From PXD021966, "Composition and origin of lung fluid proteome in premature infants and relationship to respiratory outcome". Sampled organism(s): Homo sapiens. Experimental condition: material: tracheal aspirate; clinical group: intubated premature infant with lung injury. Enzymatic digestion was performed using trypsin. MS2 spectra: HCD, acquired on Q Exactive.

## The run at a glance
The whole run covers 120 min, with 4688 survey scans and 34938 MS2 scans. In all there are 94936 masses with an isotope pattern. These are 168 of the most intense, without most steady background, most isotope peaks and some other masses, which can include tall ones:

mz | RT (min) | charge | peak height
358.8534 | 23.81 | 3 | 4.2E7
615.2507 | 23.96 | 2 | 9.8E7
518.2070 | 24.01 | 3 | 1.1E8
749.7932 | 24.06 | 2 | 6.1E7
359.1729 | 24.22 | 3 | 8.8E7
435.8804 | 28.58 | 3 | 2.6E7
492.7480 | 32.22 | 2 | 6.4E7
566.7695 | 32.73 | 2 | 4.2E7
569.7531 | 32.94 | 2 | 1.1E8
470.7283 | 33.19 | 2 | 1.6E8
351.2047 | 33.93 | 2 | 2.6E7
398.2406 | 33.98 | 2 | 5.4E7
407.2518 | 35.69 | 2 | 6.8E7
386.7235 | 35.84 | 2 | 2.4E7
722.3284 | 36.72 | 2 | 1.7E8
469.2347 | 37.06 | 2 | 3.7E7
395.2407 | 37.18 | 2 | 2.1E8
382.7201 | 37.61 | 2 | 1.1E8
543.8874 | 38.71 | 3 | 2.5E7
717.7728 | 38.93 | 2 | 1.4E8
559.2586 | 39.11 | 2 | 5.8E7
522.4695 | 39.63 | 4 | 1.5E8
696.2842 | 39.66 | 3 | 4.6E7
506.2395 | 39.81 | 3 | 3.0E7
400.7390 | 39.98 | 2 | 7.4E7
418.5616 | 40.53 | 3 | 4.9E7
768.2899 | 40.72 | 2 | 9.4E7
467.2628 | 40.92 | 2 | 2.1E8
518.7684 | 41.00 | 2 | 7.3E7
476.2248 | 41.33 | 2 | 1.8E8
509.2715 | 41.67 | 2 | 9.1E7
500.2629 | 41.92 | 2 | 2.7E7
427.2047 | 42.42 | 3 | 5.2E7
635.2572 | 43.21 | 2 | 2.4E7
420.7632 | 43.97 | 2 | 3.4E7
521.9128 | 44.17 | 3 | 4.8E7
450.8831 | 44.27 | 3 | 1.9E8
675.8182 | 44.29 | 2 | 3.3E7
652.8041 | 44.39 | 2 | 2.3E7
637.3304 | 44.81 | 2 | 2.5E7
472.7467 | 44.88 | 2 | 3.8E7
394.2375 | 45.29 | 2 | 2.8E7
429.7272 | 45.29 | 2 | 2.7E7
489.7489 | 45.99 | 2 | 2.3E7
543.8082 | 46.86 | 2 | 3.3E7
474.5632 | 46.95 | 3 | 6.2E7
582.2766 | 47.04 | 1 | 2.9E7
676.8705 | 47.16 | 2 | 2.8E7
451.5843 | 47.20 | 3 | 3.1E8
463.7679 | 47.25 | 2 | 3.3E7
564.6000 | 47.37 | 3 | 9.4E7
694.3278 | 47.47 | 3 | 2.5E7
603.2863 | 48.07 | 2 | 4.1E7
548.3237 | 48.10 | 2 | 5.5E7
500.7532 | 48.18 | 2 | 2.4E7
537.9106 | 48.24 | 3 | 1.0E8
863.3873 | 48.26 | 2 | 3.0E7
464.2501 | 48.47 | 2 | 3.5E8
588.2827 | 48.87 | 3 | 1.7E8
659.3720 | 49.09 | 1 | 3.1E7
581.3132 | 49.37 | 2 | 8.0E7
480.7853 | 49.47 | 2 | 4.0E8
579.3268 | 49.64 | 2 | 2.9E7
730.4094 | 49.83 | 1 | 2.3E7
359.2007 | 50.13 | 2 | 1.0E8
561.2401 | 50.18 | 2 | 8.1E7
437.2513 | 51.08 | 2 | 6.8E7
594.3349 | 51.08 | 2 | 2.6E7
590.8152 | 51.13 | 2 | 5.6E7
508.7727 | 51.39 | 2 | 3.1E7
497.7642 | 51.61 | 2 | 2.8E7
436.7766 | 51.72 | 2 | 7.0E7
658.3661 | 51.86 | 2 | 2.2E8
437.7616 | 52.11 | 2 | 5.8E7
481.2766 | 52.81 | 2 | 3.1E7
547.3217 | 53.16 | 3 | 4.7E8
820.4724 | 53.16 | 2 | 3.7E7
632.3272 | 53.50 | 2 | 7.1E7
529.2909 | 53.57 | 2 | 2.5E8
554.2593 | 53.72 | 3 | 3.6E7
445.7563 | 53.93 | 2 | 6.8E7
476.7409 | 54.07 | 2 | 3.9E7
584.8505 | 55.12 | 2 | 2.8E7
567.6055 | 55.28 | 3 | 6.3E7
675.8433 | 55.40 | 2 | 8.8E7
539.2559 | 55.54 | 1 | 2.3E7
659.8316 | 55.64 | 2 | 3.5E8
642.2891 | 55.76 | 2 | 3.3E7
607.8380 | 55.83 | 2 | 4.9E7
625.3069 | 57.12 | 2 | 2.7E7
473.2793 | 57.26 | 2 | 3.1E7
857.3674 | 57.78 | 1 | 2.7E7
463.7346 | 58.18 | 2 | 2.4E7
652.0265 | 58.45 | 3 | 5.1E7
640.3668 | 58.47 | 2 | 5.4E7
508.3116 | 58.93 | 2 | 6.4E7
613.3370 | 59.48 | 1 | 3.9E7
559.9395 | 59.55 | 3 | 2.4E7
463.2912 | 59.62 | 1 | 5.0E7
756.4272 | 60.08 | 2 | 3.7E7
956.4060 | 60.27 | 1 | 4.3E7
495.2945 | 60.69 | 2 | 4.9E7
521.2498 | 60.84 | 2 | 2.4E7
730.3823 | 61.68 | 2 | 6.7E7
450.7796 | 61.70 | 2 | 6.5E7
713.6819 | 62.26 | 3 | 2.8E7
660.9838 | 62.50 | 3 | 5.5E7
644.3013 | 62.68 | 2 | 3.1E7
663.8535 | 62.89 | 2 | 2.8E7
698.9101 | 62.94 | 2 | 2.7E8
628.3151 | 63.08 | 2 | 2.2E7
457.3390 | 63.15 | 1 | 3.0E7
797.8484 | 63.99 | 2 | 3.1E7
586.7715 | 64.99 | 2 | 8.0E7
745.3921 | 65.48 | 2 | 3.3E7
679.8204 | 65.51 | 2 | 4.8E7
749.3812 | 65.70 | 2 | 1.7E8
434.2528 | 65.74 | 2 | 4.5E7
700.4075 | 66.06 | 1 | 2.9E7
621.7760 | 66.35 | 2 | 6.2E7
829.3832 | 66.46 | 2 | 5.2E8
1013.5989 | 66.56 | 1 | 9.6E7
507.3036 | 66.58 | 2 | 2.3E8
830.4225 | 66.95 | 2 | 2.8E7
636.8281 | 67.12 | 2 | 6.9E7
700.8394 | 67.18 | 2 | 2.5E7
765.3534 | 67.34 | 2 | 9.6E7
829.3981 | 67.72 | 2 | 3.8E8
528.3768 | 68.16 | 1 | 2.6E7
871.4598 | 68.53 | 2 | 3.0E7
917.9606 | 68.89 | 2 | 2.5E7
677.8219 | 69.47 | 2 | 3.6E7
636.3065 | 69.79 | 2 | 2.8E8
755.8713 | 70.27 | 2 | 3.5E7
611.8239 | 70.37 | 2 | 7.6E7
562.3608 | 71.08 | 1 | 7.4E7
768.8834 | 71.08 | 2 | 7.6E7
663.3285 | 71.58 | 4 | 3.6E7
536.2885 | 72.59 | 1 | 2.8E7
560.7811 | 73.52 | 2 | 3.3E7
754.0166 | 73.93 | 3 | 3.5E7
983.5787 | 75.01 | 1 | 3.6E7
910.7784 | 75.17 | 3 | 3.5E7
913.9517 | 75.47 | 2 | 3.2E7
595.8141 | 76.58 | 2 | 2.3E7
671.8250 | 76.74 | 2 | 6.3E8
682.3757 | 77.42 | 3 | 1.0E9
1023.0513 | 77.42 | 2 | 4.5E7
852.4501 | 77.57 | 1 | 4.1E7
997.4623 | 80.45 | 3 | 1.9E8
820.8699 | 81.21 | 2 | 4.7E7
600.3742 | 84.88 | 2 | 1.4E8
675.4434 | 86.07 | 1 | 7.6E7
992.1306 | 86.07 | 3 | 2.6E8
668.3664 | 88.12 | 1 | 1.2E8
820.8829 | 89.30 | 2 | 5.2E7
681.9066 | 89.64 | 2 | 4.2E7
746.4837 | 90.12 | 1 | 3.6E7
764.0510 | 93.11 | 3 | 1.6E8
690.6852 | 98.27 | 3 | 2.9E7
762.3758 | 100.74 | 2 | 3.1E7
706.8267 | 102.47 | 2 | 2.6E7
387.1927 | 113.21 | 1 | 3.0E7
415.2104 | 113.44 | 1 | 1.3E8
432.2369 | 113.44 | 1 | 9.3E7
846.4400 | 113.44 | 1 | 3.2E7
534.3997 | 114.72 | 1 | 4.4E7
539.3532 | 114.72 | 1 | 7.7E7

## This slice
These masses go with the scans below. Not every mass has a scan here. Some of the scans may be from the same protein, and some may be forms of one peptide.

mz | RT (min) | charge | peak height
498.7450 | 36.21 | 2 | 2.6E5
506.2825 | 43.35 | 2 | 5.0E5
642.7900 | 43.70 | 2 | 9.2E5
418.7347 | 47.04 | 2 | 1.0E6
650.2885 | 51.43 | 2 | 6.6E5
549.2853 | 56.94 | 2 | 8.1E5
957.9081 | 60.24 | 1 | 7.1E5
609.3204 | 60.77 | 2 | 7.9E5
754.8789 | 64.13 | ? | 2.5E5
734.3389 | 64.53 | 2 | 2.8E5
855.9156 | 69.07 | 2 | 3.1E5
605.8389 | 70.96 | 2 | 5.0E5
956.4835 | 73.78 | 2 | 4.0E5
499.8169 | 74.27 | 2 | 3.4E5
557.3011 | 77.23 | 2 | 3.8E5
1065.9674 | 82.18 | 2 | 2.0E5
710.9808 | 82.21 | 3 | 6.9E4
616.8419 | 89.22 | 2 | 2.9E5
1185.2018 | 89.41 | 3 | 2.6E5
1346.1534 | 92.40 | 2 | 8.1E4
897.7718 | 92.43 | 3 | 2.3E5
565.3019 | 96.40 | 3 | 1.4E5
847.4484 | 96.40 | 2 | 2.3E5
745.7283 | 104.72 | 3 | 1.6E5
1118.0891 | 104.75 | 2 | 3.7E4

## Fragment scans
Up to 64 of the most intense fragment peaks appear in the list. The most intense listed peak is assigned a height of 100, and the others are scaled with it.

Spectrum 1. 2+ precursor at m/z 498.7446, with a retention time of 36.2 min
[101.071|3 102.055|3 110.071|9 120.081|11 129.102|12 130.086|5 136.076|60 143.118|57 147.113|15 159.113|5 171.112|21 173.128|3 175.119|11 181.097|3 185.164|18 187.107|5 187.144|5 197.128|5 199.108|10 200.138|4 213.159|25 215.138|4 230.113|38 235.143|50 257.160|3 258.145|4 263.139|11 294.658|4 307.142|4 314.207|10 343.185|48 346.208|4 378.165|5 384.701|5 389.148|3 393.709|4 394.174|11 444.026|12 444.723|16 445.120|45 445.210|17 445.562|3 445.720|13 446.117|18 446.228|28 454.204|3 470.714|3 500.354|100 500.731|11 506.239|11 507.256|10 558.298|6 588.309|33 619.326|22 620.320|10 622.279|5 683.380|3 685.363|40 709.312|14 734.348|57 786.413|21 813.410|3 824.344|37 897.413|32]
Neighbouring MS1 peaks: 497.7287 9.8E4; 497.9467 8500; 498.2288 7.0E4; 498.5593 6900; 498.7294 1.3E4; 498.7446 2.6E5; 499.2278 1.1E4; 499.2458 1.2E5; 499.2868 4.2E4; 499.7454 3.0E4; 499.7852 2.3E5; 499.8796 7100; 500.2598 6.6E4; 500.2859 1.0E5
Assigned peaks:
m/z 136.076: imm. Y
m/z 734.348: y6
m/z 235.143: a2
m/z 897.413: y7
m/z 619.326: y5
m/z 147.113: y1
m/z 129.102: y1-H2O
m/z 263.139: b2
m/z 506.239: y4
m/z 378.165: b3
m/z 130.086: y1-NH3
m/z 346.208: y3
m/z 258.145: y2-NH3
m/z 101.071: imm. Q
m/z 257.160: y2-H2O
m/z 389.148: int DLC[Carbamidomethyl]
Peptide matches:
* VYDLC[Carbamidomethyl]AQK | near certain
Source protein: IgGFc-binding protein (FCGBP, Q9Y6R7)

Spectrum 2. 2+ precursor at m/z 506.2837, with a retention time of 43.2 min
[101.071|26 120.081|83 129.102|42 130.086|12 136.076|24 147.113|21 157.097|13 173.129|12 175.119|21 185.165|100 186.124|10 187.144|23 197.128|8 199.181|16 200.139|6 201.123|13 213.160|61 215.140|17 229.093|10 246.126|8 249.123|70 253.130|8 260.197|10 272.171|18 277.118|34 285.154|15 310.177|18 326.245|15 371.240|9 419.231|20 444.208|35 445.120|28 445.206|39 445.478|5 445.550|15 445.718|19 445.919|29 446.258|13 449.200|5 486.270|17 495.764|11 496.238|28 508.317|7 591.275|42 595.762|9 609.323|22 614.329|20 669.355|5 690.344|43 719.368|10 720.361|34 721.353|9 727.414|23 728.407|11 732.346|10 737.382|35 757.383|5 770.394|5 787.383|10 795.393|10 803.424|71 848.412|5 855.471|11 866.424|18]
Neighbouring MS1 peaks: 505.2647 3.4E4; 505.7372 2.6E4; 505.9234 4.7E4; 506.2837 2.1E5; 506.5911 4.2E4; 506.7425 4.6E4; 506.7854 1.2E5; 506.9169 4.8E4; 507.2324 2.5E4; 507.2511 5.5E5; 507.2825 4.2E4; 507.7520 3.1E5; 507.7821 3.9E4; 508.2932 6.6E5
Assigned peaks:
m/z 129.102: a2
m/z 101.071: imm. Q
m/z 727.414: y6
m/z 175.119: y1
m/z 419.231: y7-H2O(2+)
m/z 614.329: y5
m/z 272.171: y2
m/z 486.270: y4
m/z 285.154: b3
m/z 157.097: b2
m/z 855.471: y7
m/z 371.240: y3
Peptide matches:
* GVQLQDVPR | very likely
Source protein: Complement C4-B (C4B, P0C0L5) (or a close relative)

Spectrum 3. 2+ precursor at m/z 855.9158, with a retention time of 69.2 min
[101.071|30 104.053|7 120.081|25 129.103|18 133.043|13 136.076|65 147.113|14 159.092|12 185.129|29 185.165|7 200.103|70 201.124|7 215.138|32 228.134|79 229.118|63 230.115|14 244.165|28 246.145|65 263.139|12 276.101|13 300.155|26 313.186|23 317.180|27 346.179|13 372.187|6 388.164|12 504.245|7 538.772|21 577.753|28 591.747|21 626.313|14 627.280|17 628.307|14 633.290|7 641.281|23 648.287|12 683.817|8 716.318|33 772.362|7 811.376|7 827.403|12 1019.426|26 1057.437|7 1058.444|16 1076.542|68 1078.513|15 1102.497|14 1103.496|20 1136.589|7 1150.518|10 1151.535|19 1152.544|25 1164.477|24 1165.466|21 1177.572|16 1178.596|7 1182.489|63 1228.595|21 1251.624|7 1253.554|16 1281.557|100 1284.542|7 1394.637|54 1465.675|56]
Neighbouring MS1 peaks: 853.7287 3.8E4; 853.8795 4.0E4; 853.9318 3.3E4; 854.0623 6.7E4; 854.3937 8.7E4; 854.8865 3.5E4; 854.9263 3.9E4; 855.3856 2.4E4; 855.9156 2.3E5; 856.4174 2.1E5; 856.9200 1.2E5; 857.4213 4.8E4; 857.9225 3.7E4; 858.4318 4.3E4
Assigned peaks:
m/z 1281.557: b11
m/z 228.134: y2-H2O
m/z 200.103: int AQ
m/z 246.145: y2
m/z 136.076: imm. Y
m/z 1182.489: b10
m/z 229.118: y2-NH3
m/z 1465.675: b13
m/z 1394.637: b12
m/z 101.071: imm. Q
m/z 185.129: int LA
m/z 317.180: y3
m/z 300.155: y3-NH3
m/z 1019.426: b9
m/z 1164.477: b10-H2O
m/z 313.186: int LAQ
m/z 641.281: b11(2+)
m/z 591.747: b10(2+)
m/z 1253.554: a11
m/z 628.307: b5
m/z 133.043: imm. C(cam)
m/z 263.139: b2
m/z 772.362: b7
Peptide matches:
* VYDLHGSC[Carbamidomethyl]SYVLAQV | near certain
Source protein: IgGFc-binding protein (FCGBP, Q9Y6R7)

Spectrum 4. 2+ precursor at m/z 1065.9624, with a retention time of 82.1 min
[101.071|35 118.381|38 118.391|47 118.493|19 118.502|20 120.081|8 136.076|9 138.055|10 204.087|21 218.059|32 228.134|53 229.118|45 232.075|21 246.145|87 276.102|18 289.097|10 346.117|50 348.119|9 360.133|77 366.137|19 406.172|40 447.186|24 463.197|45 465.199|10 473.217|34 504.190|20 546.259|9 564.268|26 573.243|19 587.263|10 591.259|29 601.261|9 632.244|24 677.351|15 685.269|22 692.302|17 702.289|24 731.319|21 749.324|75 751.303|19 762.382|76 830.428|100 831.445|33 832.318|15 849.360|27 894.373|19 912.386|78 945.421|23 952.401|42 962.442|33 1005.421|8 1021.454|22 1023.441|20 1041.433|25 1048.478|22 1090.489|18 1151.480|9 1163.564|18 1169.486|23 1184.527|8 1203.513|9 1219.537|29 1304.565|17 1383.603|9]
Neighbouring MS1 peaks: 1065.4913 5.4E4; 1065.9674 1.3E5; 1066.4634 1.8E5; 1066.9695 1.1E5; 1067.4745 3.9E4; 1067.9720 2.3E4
Assigned peaks:
m/z 246.145: y2
m/z 912.386: y8
m/z 360.133: b3
m/z 749.324: y7
m/z 228.134: y2-H2O
m/z 346.117: int QGC[Carbamidomethyl]
m/z 463.197: y4
m/z 229.118: y2-NH3
m/z 406.172: y3
m/z 101.071: imm. Q
m/z 473.217: b4
m/z 962.442: b8
m/z 218.059: int GC[Carbamidomethyl]
m/z 591.259: y5
m/z 1219.537: b10
m/z 849.360: b7
m/z 1041.433: y9
m/z 702.289: b6
m/z 945.421: b8-NH3
m/z 1169.486: y10
m/z 685.269: b6-NH3
m/z 232.075: b2
m/z 731.319: y7-H2O
m/z 894.373: y8-H2O
m/z 1090.489: b9
m/z 692.302: y6
m/z 832.318: b7-NH3
m/z 289.097: int C[Carbamidomethyl]Q
m/z 587.263: b5
m/z 1151.480: y10-H2O
m/z 136.076: imm. Y
m/z 120.081: imm. F
Peptide matches:
* C[Carbamidomethyl]AQLNDFLQEYGTQGC[Carbamidomethyl]QV | near certain
Source protein: Complement C4-B (C4B, P0C0L5) (or a close relative)

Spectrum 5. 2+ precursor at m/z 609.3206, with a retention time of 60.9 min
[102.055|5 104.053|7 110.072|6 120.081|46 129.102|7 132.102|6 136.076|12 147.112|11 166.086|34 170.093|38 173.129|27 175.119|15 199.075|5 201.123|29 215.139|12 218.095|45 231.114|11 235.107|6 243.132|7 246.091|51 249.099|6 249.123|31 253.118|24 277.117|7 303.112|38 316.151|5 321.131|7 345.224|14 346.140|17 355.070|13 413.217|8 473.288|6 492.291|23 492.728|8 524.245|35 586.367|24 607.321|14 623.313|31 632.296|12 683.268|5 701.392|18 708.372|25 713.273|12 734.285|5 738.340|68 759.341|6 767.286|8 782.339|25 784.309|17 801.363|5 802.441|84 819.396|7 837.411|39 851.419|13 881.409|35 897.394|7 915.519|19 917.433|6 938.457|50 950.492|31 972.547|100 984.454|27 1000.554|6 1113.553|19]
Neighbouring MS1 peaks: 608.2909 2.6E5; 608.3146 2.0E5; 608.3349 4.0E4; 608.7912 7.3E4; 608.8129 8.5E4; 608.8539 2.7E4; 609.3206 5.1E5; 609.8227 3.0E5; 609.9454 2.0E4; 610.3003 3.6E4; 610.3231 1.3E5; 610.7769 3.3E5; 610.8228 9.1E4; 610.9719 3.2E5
Assigned peaks:
m/z 972.547: y9
m/z 802.441: y7
m/z 246.091: b2
m/z 218.095: a2
m/z 303.112: b3
m/z 586.367: y5
m/z 915.519: y8
m/z 701.392: y6
m/z 175.119: y1
m/z 345.224: y3
m/z 104.053: imm. M
Peptide matches:
* NMGITDLQGLR | near certain
Source protein: Complement C4-B (C4B, P0C0L5) (or a close relative)

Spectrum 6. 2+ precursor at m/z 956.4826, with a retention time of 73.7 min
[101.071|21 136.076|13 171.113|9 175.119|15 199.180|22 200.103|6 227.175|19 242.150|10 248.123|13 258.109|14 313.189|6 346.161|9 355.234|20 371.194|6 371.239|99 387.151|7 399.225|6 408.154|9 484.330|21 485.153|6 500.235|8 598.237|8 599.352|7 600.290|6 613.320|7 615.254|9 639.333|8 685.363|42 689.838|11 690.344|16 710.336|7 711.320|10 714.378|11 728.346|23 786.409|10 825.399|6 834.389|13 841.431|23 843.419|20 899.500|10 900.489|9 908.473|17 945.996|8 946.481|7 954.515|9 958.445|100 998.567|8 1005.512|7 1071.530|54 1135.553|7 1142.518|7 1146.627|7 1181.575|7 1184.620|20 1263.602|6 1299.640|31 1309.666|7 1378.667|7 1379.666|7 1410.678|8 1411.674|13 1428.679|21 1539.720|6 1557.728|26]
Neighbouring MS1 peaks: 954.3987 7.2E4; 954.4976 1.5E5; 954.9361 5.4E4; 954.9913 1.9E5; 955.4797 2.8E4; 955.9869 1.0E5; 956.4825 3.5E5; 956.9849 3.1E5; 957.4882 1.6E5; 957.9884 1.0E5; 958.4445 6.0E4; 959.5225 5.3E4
Assigned peaks:
m/z 958.445: y8
m/z 371.239: y3
m/z 1071.530: y9
m/z 1299.640: y11
m/z 1557.728: y13
m/z 728.346: b6
m/z 841.431: b7
m/z 199.180: a2
m/z 101.071: imm. Q
m/z 484.330: y4
m/z 1428.679: y12
m/z 355.234: b3
m/z 843.419: y7
m/z 1184.620: y10
m/z 227.175: b2
m/z 175.119: y1
m/z 258.109: int QE
m/z 1411.674: y12-NH3
m/z 834.389: y14-H2O(2+)
m/z 714.378: y6
m/z 711.320: b6-NH3
m/z 242.150: int LQ
m/z 954.515: b8
m/z 500.235: int LQEE
m/z 1410.678: y12-H2O
m/z 387.151: int QEE
m/z 599.352: y5
m/z 613.320: b5
m/z 710.336: b6-H2O
m/z 1539.720: y13-H2O
m/z 371.194: int LQE
Peptide matches:
* ILQEEDLIDEDDIPVR | near certain
Source protein: Complement C4-B (C4B, P0C0L5) (or a close relative)

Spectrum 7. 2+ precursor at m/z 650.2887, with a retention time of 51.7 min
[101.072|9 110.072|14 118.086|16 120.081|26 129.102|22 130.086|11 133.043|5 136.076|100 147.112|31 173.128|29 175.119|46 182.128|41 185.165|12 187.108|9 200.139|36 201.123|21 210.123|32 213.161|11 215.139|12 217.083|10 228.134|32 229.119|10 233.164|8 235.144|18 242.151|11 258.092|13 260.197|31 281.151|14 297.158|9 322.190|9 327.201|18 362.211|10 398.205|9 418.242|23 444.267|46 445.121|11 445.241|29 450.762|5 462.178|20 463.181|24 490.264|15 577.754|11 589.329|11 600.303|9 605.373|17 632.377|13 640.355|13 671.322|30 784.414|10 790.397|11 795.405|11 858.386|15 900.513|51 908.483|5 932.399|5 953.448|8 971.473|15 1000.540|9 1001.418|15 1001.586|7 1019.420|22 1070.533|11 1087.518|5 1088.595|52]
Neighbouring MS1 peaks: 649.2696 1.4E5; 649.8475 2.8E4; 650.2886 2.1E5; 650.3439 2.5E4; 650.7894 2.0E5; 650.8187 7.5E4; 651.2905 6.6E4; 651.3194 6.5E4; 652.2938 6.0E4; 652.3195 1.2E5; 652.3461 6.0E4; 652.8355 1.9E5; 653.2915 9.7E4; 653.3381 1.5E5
Assigned peaks:
m/z 136.076: imm. Y
m/z 1019.420: b9
m/z 235.144: a2
m/z 118.086: y1
m/z 1001.418: b9-H2O
m/z 110.072: imm. H
m/z 281.151: y2
m/z 932.399: b8
m/z 133.043: imm. C(cam)
Peptide matches:
* VYDLHGSC[Carbamidomethyl]SYV | toss-up
Source protein: IgGFc-binding protein (FCGBP, Q9Y6R7), if the peptide is right

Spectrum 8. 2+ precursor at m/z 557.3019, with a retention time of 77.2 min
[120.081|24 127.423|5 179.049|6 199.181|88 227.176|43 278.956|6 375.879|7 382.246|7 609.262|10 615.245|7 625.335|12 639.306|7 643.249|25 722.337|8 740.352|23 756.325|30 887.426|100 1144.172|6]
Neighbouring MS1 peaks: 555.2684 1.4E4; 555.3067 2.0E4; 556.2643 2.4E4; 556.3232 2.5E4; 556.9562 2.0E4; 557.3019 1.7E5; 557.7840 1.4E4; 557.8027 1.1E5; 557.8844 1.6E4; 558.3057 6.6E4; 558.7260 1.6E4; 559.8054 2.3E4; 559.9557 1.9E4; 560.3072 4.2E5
Assigned peaks:
m/z 887.426: y8
m/z 199.181: a2
m/z 227.176: b2
m/z 120.081: imm. F
m/z 740.352: y7
m/z 625.335: y6
m/z 722.337: y7-H2O
m/z 382.246: y3
Peptide matches:
* LLFDGDAHLL | very likely
Source protein: IgGFc-binding protein (FCGBP, Q9Y6R7)

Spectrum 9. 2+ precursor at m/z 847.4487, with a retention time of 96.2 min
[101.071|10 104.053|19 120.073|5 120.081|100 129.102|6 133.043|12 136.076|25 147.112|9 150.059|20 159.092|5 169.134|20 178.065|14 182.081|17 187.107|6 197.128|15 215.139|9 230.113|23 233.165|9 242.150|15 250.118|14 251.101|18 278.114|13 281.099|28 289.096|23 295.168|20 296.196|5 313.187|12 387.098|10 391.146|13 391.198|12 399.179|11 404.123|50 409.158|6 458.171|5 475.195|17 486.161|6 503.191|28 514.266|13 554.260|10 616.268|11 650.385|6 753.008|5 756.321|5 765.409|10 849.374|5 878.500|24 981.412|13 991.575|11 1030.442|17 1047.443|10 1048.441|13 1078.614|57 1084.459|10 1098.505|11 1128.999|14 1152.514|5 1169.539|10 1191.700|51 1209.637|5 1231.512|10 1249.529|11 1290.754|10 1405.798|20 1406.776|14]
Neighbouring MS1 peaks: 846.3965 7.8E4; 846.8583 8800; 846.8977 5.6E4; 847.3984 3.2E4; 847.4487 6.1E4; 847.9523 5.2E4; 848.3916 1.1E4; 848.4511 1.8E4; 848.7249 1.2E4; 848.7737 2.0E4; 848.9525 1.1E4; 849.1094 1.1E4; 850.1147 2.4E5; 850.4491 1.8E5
Assigned peaks:
m/z 1078.614: y9
m/z 1191.700: y10
m/z 404.123: b3
m/z 503.191: b4
m/z 136.076: imm. Y
m/z 878.500: y7
m/z 289.096: b2
m/z 1405.798: y12
m/z 475.195: a4
m/z 133.043: a1
m/z 391.198: int NYL
m/z 616.268: b5
m/z 991.575: y8
m/z 1290.754: y11
m/z 765.409: y6
m/z 387.098: b3-NH3
m/z 101.071: imm. Q
m/z 147.112: y1
m/z 486.161: b4-NH3
m/z 650.385: y5
m/z 129.102: y1-H2O
Peptide matches:
* C[Carbamidomethyl]QDVLSLLDNYLIK | near certain
Source protein: 14-3-3 protein gamma (YWHAG, P61981)

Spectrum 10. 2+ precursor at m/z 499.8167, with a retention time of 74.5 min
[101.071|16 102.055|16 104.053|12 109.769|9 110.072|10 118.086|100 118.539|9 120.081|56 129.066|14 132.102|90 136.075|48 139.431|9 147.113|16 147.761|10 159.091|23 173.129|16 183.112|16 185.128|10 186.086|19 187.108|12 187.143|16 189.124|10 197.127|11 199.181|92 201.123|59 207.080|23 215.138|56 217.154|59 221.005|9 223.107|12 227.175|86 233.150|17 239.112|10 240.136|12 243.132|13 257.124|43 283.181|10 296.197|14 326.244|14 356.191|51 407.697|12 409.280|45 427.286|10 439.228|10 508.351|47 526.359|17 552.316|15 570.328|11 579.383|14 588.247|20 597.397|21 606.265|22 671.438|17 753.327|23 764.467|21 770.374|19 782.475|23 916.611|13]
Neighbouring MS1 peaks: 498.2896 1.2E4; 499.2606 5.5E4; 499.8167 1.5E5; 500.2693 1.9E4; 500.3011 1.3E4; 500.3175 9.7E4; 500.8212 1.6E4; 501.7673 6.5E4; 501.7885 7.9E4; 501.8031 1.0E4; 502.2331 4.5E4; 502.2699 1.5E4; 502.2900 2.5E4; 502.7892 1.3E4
Assigned peaks:
m/z 118.086: y1
m/z 199.181: a2
m/z 227.175: b2
m/z 217.154: y2
m/z 356.191: int VAGQ
m/z 508.351: b5-H2O
m/z 409.280: b4-H2O
m/z 257.124: int AGQ
m/z 782.475: b8
m/z 764.467: b8-H2O
m/z 597.397: b6
m/z 526.359: b5
m/z 101.071: imm. Q
m/z 326.244: b3
m/z 579.383: b6-H2O
m/z 427.286: b4
Peptide matches:
* LLVTVAGQVV | near certain
Source protein: IgGFc-binding protein (FCGBP, Q9Y6R7)

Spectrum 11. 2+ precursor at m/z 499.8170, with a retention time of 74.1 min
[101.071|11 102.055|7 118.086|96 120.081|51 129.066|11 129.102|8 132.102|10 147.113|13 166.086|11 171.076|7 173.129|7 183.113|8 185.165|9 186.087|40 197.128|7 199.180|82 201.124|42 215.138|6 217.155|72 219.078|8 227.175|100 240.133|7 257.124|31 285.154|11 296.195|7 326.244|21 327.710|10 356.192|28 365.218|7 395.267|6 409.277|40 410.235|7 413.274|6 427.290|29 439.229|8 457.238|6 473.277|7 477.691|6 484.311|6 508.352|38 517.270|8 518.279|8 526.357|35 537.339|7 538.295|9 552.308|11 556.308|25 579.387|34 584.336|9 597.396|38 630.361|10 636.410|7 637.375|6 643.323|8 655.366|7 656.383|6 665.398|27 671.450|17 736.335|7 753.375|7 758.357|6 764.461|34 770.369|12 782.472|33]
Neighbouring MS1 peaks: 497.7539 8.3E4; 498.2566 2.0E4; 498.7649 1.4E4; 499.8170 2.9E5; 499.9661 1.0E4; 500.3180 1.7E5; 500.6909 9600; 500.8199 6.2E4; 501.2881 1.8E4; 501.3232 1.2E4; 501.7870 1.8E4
The same precursor as scan 10 and at about the same time. The peaks in common include scan 10's b2, b3, b4, b5, b6, b8, y1 and y2.
Assigned peaks:
m/z 227.175: b2
m/z 118.086: y1
m/z 199.180: a2
m/z 217.155: y2
m/z 201.124: int VT
m/z 409.277: b4-H2O
m/z 186.087: int GQ
m/z 597.396: b6
m/z 508.352: b5-H2O
m/z 526.357: b5
m/z 579.387: b6-H2O
m/z 764.461: b8-H2O
m/z 782.472: b8
m/z 257.124: int AGQ
m/z 427.290: b4
m/z 356.192: int VAGQ
m/z 326.244: b3
m/z 101.071: imm. Q
m/z 285.154: int GQV
m/z 129.066: int AG
m/z 183.113: int VT-H2O
m/z 173.129: int VT-CO
m/z 636.410: b7-H2O
m/z 473.277: y5
m/z 413.274: int LVTV
Peptide matches:
* LLVTVAGQVV | near certain
Source protein: IgGFc-binding protein (FCGBP, Q9Y6R7)

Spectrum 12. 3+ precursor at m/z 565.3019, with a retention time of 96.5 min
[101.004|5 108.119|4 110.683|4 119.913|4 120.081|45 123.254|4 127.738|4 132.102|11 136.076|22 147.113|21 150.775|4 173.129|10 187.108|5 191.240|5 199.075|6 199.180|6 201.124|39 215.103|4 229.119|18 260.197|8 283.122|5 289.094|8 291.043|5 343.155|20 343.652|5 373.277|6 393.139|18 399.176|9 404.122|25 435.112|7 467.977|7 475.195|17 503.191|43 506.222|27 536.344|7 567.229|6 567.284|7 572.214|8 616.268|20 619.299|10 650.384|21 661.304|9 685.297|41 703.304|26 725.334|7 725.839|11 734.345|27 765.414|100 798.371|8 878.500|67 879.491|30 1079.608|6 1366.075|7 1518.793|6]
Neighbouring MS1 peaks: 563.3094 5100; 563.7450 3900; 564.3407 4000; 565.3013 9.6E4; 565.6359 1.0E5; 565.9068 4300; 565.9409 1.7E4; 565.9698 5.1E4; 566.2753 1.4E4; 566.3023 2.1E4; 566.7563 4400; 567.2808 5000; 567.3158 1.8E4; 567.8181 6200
The same neutral mass as scan 9, at another charge and at about the same time. Shared peaks include scan 9's b2, b3, b4, b5, y1, y5, y6 and y7.
Assigned peaks:
m/z 765.414: y6
m/z 878.500: y7
m/z 503.191: b4
m/z 685.297: b6-H2O
m/z 201.124: int LS
m/z 506.222: int LDNY
m/z 703.304: b6
m/z 404.122: b3
m/z 136.076: imm. Y
m/z 147.113: y1
m/z 650.384: y5
m/z 616.268: b5
m/z 229.119: int LD
m/z 393.139: int DNY
m/z 475.195: a4
m/z 173.129: int LS-CO
m/z 798.371: b7-H2O
m/z 260.197: y2
m/z 289.094: b2
m/z 536.344: y4
m/z 373.277: y3
m/z 187.108: int DV-CO
m/z 215.103: int DV
Peptide matches:
* C[Carbamidomethyl]QDVLSLLDNYLIK | near certain
Source protein: 14-3-3 protein gamma (YWHAG, P61981)

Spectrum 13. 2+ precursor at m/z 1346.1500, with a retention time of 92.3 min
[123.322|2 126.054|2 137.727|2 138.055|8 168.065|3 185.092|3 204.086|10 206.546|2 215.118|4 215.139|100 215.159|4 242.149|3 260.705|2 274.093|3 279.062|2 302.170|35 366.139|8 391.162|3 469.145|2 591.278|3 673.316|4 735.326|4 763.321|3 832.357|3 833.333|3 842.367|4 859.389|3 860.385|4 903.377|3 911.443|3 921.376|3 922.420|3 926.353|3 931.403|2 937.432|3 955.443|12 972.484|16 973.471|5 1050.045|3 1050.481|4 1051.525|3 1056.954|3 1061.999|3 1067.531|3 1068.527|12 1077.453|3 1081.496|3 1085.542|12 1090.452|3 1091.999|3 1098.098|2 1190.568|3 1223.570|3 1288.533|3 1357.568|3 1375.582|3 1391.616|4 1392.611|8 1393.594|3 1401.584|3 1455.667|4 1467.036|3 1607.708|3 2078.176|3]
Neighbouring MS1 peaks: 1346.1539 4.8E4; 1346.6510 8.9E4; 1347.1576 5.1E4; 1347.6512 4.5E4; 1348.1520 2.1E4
Assigned peaks:
m/z 215.139: y2
m/z 302.170: y3
m/z 972.484: b8
m/z 1068.527: b9-NH3
m/z 955.443: b8-NH3
m/z 1085.542: b9
m/z 842.367: b7-NH3
m/z 673.316: b6
m/z 1391.616: y13
m/z 1067.531: b9-H2O
m/z 185.092: int SP
m/z 242.149: b2
m/z 391.162: int FQD
m/z 859.389: b7
Peptide matches:
* LQETSNWLLSQQQADGSFQDLSPV | very likely
Source protein: Complement C4-B (C4B, P0C0L5)

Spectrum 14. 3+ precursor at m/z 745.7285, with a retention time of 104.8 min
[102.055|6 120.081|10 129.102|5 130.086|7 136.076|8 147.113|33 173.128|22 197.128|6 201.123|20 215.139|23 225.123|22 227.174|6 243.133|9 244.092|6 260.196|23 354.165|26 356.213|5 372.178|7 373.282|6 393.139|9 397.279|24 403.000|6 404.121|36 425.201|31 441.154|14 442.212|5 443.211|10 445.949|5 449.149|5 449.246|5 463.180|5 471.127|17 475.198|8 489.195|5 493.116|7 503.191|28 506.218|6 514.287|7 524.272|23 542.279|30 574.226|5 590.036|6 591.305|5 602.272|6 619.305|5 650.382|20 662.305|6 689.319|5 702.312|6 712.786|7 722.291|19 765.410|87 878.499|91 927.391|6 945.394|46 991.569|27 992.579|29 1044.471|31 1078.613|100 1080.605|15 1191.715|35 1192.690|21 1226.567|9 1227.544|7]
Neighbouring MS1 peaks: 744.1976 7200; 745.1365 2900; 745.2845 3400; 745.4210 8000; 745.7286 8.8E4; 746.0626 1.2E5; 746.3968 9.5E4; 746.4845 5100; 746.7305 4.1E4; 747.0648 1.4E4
Compared with scan 12, the neutral mass is about 541.28 Da heavier. The peaks in common include that scan's y1, y2, y3, y5, y6 and y7. Moved by the same mass: scan 12's b3 to 945.394 (b8 here), b4 to 1044.471 (b9 here).
Assigned peaks:
m/z 1078.613: y9
m/z 878.499: y7
m/z 765.410: y6
m/z 945.394: b8
m/z 404.121: int C[Carbamidomethyl]QD
m/z 1191.715: y10
m/z 147.113: y1
m/z 425.201: b4-H2O
m/z 1044.471: b9
m/z 542.279: b5
m/z 992.579: y8+i
m/z 503.191: int VC[Carbamidomethyl]QD
m/z 991.569: y8
m/z 354.165: b3-H2O
m/z 260.196: y2
m/z 524.272: b5-H2O
m/z 215.139: a2
m/z 225.123: b2-H2O
m/z 173.128: int LS-CO
m/z 650.382: y5
m/z 201.123: int LS
m/z 443.211: b4
m/z 243.133: b2
m/z 393.139: int DNY
m/z 1226.567: b11-H2O
m/z 136.076: imm. Y
m/z 372.178: b3
m/z 514.287: a5
m/z 130.086: y1-NH3
m/z 1227.544: b11-NH3
m/z 373.282: y3
m/z 227.174: int LL
m/z 927.391: b8-H2O
m/z 702.312: b6
m/z 244.092: int QD
m/z 102.055: a1
m/z 129.102: y1-H2O
Peptide matches:
* ELEAVC[Carbamidomethyl]QDVLSLLDNYLIK | near certain
Source protein: 14-3-3 protein gamma (YWHAG, P61981)

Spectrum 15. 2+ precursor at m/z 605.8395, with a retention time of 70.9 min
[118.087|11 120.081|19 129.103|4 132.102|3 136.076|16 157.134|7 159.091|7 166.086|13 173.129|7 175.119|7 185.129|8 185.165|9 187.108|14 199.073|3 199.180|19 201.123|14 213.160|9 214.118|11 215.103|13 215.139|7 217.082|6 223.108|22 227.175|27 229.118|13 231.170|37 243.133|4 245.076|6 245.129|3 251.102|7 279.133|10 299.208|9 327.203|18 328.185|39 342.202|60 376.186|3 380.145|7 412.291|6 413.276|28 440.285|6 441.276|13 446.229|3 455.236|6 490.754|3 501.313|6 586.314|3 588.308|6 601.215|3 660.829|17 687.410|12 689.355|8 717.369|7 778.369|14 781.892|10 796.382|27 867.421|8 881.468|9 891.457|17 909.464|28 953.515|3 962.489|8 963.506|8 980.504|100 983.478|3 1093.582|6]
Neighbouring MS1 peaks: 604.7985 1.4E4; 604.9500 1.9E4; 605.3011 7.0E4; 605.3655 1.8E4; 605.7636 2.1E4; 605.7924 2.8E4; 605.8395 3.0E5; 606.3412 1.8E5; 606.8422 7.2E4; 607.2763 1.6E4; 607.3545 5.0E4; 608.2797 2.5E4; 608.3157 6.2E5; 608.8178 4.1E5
Assigned peaks:
m/z 980.504: b9
m/z 231.170: y2
m/z 909.464: b8
m/z 796.382: b7
m/z 891.457: b8-H2O
m/z 778.369: b7-H2O
m/z 118.087: y1
m/z 213.160: y2-H2O
m/z 881.468: a8
m/z 962.489: b9-H2O
m/z 455.236: b8(2+)
m/z 1093.582: b10
m/z 446.229: b8-H2O(2+)
m/z 490.754: b9(2+)
Peptide matches:
* LHLETDSLALV | likely
Source protein: Complement C4-B (C4B, P0C0L5) (or a close relative), if the peptide is right

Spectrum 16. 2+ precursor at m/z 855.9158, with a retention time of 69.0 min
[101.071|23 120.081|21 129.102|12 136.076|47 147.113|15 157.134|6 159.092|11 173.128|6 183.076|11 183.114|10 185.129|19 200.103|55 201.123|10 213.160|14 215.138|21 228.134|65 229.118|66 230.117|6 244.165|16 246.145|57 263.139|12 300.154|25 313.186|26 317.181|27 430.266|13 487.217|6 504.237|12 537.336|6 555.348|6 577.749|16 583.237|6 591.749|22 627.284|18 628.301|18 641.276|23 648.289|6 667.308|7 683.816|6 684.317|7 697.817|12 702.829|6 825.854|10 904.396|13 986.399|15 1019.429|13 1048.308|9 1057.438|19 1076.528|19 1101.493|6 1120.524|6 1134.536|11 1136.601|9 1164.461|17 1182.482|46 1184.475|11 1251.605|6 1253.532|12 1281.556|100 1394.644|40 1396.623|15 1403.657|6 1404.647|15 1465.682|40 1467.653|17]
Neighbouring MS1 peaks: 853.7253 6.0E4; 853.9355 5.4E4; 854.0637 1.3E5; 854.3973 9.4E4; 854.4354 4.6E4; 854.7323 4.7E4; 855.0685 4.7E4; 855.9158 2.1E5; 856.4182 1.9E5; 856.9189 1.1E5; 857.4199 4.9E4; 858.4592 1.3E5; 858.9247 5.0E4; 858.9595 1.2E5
Same precursor as scan 3 and at about the same time. Recurring here: that scan's b10, b10(2+), b11, b11(2+), b12, b13, y2 and y3.
Assigned peaks:
m/z 1281.556: b11
m/z 229.118: y2-NH3
m/z 228.134: y2-H2O
m/z 246.145: y2
m/z 200.103: int AQ
m/z 136.076: imm. Y
m/z 1182.482: b10
m/z 1394.644: b12
m/z 1465.682: b13
m/z 317.181: y3
m/z 313.186: int LAQ
m/z 300.154: y3-NH3
m/z 641.276: b11(2+)
m/z 101.071: imm. Q
m/z 591.749: b10(2+)
m/z 185.129: int LA
m/z 628.301: b5
m/z 1164.461: b10-H2O
m/z 213.160: int VL
m/z 1019.429: b9
m/z 430.266: y4
m/z 263.139: b2
m/z 697.817: b12(2+)
m/z 667.308: b6-H2O
m/z 157.134: int LA-CO
Peptide matches:
* VYDLHGSC[Carbamidomethyl]SYVLAQV | near certain
Source protein: IgGFc-binding protein (FCGBP, Q9Y6R7)

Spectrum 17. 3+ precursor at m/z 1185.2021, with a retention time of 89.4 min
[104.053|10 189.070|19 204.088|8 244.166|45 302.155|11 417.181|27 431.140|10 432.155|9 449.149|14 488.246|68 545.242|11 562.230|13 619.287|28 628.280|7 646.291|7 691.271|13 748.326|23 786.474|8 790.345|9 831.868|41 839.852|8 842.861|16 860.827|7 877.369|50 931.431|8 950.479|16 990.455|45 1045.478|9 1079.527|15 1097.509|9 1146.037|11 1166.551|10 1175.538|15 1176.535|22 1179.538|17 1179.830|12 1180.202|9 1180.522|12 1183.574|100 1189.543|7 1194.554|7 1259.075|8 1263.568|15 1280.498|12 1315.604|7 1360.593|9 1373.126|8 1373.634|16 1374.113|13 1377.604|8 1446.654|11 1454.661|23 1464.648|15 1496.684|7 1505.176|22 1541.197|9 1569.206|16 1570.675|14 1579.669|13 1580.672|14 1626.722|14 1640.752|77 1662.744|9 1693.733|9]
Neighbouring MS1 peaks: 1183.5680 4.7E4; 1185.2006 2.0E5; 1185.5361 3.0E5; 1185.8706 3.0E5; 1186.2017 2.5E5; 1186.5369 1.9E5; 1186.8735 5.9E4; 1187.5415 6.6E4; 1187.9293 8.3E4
Assigned peaks:
m/z 488.246: y4
m/z 877.369: y7
m/z 990.455: y8
m/z 619.287: y5
m/z 417.181: b4
m/z 1454.661: y24(2+)
m/z 748.326: y6
m/z 1505.176: y25(2+)
m/z 1176.535: y9
m/z 189.070: b2
m/z 1179.538: p-NH3(3+)
m/z 1373.634: y23(2+)+i
m/z 1569.206: y27(2+)
m/z 1464.648: y12
m/z 1263.568: y10
m/z 1580.672: y13+i
m/z 1626.722: y28(2+)
m/z 1579.669: y13
m/z 1180.522: b22-H2O(2+)
m/z 302.155: b3
m/z 1146.037: b21(2+)
m/z 1446.654: y12-H2O
m/z 545.242: b6
m/z 104.053: imm. M
m/z 790.345: y13(2+)
m/z 1097.509: y18(2+)
m/z 1360.593: b13
m/z 1045.478: b19(2+)
m/z 1377.604: y11
m/z 931.431: b17(2+)
m/z 1259.075: y21(2+)
m/z 1373.126: y23(2+)
m/z 1194.554: y20(2+)
m/z 1189.543: b22(2+)
m/z 1496.684: y25-NH3(2+)
m/z 646.291: b7
m/z 628.280: b7-H2O
m/z 1315.604: y22(2+)
Peptide matches:
* MGLDGATYDLEGHPQYLLDSNSWIEEMPSER | near certain
Source protein: Complement C4-B (C4B, P0C0L5) (or a close relative)

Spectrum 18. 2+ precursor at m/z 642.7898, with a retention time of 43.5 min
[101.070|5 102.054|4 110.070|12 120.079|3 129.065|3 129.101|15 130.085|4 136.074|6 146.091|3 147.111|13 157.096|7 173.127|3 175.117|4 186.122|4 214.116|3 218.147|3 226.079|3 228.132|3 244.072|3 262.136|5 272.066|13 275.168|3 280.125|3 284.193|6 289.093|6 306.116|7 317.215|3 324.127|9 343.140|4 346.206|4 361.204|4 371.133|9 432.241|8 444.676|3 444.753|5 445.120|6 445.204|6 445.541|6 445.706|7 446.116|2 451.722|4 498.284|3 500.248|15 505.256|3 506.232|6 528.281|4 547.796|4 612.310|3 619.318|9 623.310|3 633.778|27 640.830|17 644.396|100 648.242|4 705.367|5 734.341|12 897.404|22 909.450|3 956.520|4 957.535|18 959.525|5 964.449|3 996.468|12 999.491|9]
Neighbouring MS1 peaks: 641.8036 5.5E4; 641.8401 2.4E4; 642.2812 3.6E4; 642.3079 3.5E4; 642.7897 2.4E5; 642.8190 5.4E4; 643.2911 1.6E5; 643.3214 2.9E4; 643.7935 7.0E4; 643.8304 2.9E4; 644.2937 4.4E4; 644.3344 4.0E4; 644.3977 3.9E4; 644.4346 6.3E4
Relative to scan 1, the neutral mass is about 288.09 Da heavier. Shared peaks include scan 1's y1, y3, y4, y5, y6 and y7.
Assigned peaks:
m/z 633.778: p-H2O(2+)
m/z 897.404: y7
m/z 129.101: y1-H2O
m/z 147.111: y1
m/z 272.066: b2-NH3
m/z 734.341: y6
m/z 996.468: y8
m/z 371.133: b3-NH3
m/z 619.318: y5
m/z 136.074: imm. Y
m/z 289.093: b2
m/z 506.232: y4
m/z 101.070: a1
m/z 346.206: y3
m/z 130.085: y1-NH3
m/z 648.242: b5-H2O
m/z 275.168: y2
Peptide matches:
* QC[Carbamidomethyl]VYDLC[Carbamidomethyl]AQK | near certain
Source protein: IgGFc-binding protein (FCGBP, Q9Y6R7)

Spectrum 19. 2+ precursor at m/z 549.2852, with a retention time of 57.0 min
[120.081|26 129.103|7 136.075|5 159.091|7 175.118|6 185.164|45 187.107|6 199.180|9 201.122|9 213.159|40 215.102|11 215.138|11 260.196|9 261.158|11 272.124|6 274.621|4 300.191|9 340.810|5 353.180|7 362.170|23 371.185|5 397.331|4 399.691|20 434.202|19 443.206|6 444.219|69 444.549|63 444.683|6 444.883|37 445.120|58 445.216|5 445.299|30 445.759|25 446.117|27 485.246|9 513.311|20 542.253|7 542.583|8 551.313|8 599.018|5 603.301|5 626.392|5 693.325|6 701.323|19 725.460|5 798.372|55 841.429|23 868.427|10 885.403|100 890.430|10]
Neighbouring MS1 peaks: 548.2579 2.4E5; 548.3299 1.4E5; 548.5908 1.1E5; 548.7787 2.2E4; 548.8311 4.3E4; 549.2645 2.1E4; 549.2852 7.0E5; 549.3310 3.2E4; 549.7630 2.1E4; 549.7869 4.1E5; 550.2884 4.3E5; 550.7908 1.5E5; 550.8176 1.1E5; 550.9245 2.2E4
Assigned peaks:
m/z 885.403: y7
m/z 798.372: y6
m/z 185.164: a2
m/z 213.159: b2
m/z 120.081: imm. F
m/z 399.691: y6(2+)
m/z 434.202: y7-H2O(2+)
m/z 701.323: y5
m/z 300.191: b3
m/z 485.246: y3
m/z 272.124: int SPS
m/z 443.206: y7(2+)
m/z 175.118: y1
m/z 136.075: imm. Y
Peptide matches:
* VLSPSEYFR | near certain
Source protein: IgGFc-binding protein (FCGBP, Q9Y6R7)

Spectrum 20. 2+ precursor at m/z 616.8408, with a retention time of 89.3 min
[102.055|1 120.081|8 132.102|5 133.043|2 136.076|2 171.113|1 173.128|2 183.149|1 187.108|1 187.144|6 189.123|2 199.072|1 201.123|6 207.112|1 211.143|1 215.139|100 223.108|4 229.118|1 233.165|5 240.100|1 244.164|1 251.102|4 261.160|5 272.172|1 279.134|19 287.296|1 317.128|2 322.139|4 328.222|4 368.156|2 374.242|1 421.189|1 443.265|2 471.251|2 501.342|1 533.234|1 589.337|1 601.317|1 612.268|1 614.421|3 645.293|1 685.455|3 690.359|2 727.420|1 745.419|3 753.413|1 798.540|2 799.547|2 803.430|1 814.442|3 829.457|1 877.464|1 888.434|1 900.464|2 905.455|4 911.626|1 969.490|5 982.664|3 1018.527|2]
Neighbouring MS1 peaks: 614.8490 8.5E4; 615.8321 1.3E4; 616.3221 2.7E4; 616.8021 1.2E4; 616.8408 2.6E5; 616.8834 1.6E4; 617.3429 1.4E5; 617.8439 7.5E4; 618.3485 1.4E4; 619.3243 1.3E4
Assigned peaks:
m/z 215.139: y2
m/z 120.081: imm. F
m/z 201.123: int LS
m/z 261.160: b2
m/z 233.165: a2
m/z 905.455: b8
m/z 328.222: y3
m/z 745.419: b7
m/z 317.128: int GVC[Carbamidomethyl]
m/z 173.128: int LS-CO
m/z 133.043: imm. C(cam)
m/z 443.265: b4-H2O
m/z 1018.527: b9
m/z 888.434: b8-NH3
m/z 589.337: b5
m/z 211.143: int IP
m/z 877.464: a8
m/z 374.242: b3
m/z 183.149: int IP-CO
m/z 727.420: b7-H2O
Peptide matches:
* FLLSQGVC[Carbamidomethyl]IPV | near certain
Source protein: IgGFc-binding protein (FCGBP, Q9Y6R7)

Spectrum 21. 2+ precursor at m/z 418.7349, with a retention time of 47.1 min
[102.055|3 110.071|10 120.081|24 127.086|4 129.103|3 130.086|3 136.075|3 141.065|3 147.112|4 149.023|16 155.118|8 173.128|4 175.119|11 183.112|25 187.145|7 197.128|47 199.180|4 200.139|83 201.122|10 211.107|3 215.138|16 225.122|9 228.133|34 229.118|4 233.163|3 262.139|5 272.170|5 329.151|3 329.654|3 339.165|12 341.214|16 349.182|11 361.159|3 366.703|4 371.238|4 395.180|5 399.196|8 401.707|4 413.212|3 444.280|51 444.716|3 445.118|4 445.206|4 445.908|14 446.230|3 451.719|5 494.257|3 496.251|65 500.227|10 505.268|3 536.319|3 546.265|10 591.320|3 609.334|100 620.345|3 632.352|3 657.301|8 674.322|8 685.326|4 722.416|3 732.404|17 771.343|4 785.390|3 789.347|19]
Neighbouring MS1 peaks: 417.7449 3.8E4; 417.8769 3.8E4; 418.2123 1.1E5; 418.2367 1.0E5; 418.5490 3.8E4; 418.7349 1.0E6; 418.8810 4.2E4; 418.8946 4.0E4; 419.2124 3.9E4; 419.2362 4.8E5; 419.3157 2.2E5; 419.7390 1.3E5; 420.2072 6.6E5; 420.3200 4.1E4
Assigned peaks:
m/z 609.334: y5
m/z 200.139: a2
m/z 496.251: y4
m/z 228.133: b2
m/z 120.081: imm. F
m/z 341.214: b3
m/z 175.119: y1
m/z 349.182: y3
m/z 591.320: y5-H2O
m/z 722.416: y6
m/z 211.107: b2-NH3
Peptide matches:
* NLLFSSR | very likely
Source protein: Complement C4-B (C4B, P0C0L5) (or a close relative)

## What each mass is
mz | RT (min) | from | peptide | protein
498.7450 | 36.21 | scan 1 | VYDLC[Carbamidomethyl]AQK | FCGBP
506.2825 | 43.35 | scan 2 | GVQLQDVPR | C4B (or a close relative)
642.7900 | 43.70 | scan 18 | QC[Carbamidomethyl]VYDLC[Carbamidomethyl]AQK | FCGBP
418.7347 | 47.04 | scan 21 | NLLFSSR | C4B (or a close relative)
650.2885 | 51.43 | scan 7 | VYDLHGSC[Carbamidomethyl]SYV (uncertain) | FCGBP, if the peptide is right
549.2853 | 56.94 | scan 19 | VLSPSEYFR | FCGBP
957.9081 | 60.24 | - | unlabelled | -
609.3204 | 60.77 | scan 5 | NMGITDLQGLR | C4B (or a close relative)
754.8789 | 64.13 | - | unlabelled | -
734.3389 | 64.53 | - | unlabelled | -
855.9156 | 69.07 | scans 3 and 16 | VYDLHGSC[Carbamidomethyl]SYVLAQV | FCGBP
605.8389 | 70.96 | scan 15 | LHLETDSLALV (uncertain) | C4B (or a close relative), if the peptide is right
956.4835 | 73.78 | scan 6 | ILQEEDLIDEDDIPVR | C4B (or a close relative)
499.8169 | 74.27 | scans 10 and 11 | LLVTVAGQVV | FCGBP
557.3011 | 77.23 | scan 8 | LLFDGDAHLL | FCGBP
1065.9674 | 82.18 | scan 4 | C[Carbamidomethyl]AQLNDFLQEYGTQGC[Carbamidomethyl]QV | C4B (or a close relative)
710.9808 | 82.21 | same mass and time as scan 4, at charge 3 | C[Carbamidomethyl]AQLNDFLQEYGTQGC[Carbamidomethyl]QV | C4B (or a close relative)
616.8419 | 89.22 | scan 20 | FLLSQGVC[Carbamidomethyl]IPV | FCGBP
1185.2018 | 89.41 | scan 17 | MGLDGATYDLEGHPQYLLDSNSWIEEMPSER | C4B (or a close relative)
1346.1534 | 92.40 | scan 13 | LQETSNWLLSQQQADGSFQDLSPV | C4B
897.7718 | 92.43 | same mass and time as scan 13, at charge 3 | LQETSNWLLSQQQADGSFQDLSPV | C4B
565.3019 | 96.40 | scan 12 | C[Carbamidomethyl]QDVLSLLDNYLIK | YWHAG
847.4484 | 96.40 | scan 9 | C[Carbamidomethyl]QDVLSLLDNYLIK | YWHAG
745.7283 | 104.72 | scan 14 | ELEAVC[Carbamidomethyl]QDVLSLLDNYLIK | YWHAG
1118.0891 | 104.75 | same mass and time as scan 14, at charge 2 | ELEAVC[Carbamidomethyl]QDVLSLLDNYLIK | YWHAG

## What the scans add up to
- Scans 1, 3, 8, 10, 11, 16, 18, 19 and 20: 7 peptides of IgGFc-binding protein (FCGBP, Q9Y6R7). These scans cover residues 4871-4885, 4910-4919, 4962-4971, 5066-5084 and 5161-5171 of its 5405 residues. Scan 7 may belong here too.
- Scans 2, 4, 5, 6, 13, 17 and 21: 7 peptides of Complement C4-B (C4B, P0C0L5). These scans cover residues 40-48, 131-137, 327-337, 760-775, 1100-1123, 1686-1716 and 1727-1744 of its 1744 residues. 6 of the peptides could also come from a close relative. Scan 15 may belong here too.
- Scans 9, 12 and 14: 2 peptides of 14-3-3 protein gamma (YWHAG, P61981). These scans cover residues 92-110 of its 247 residues.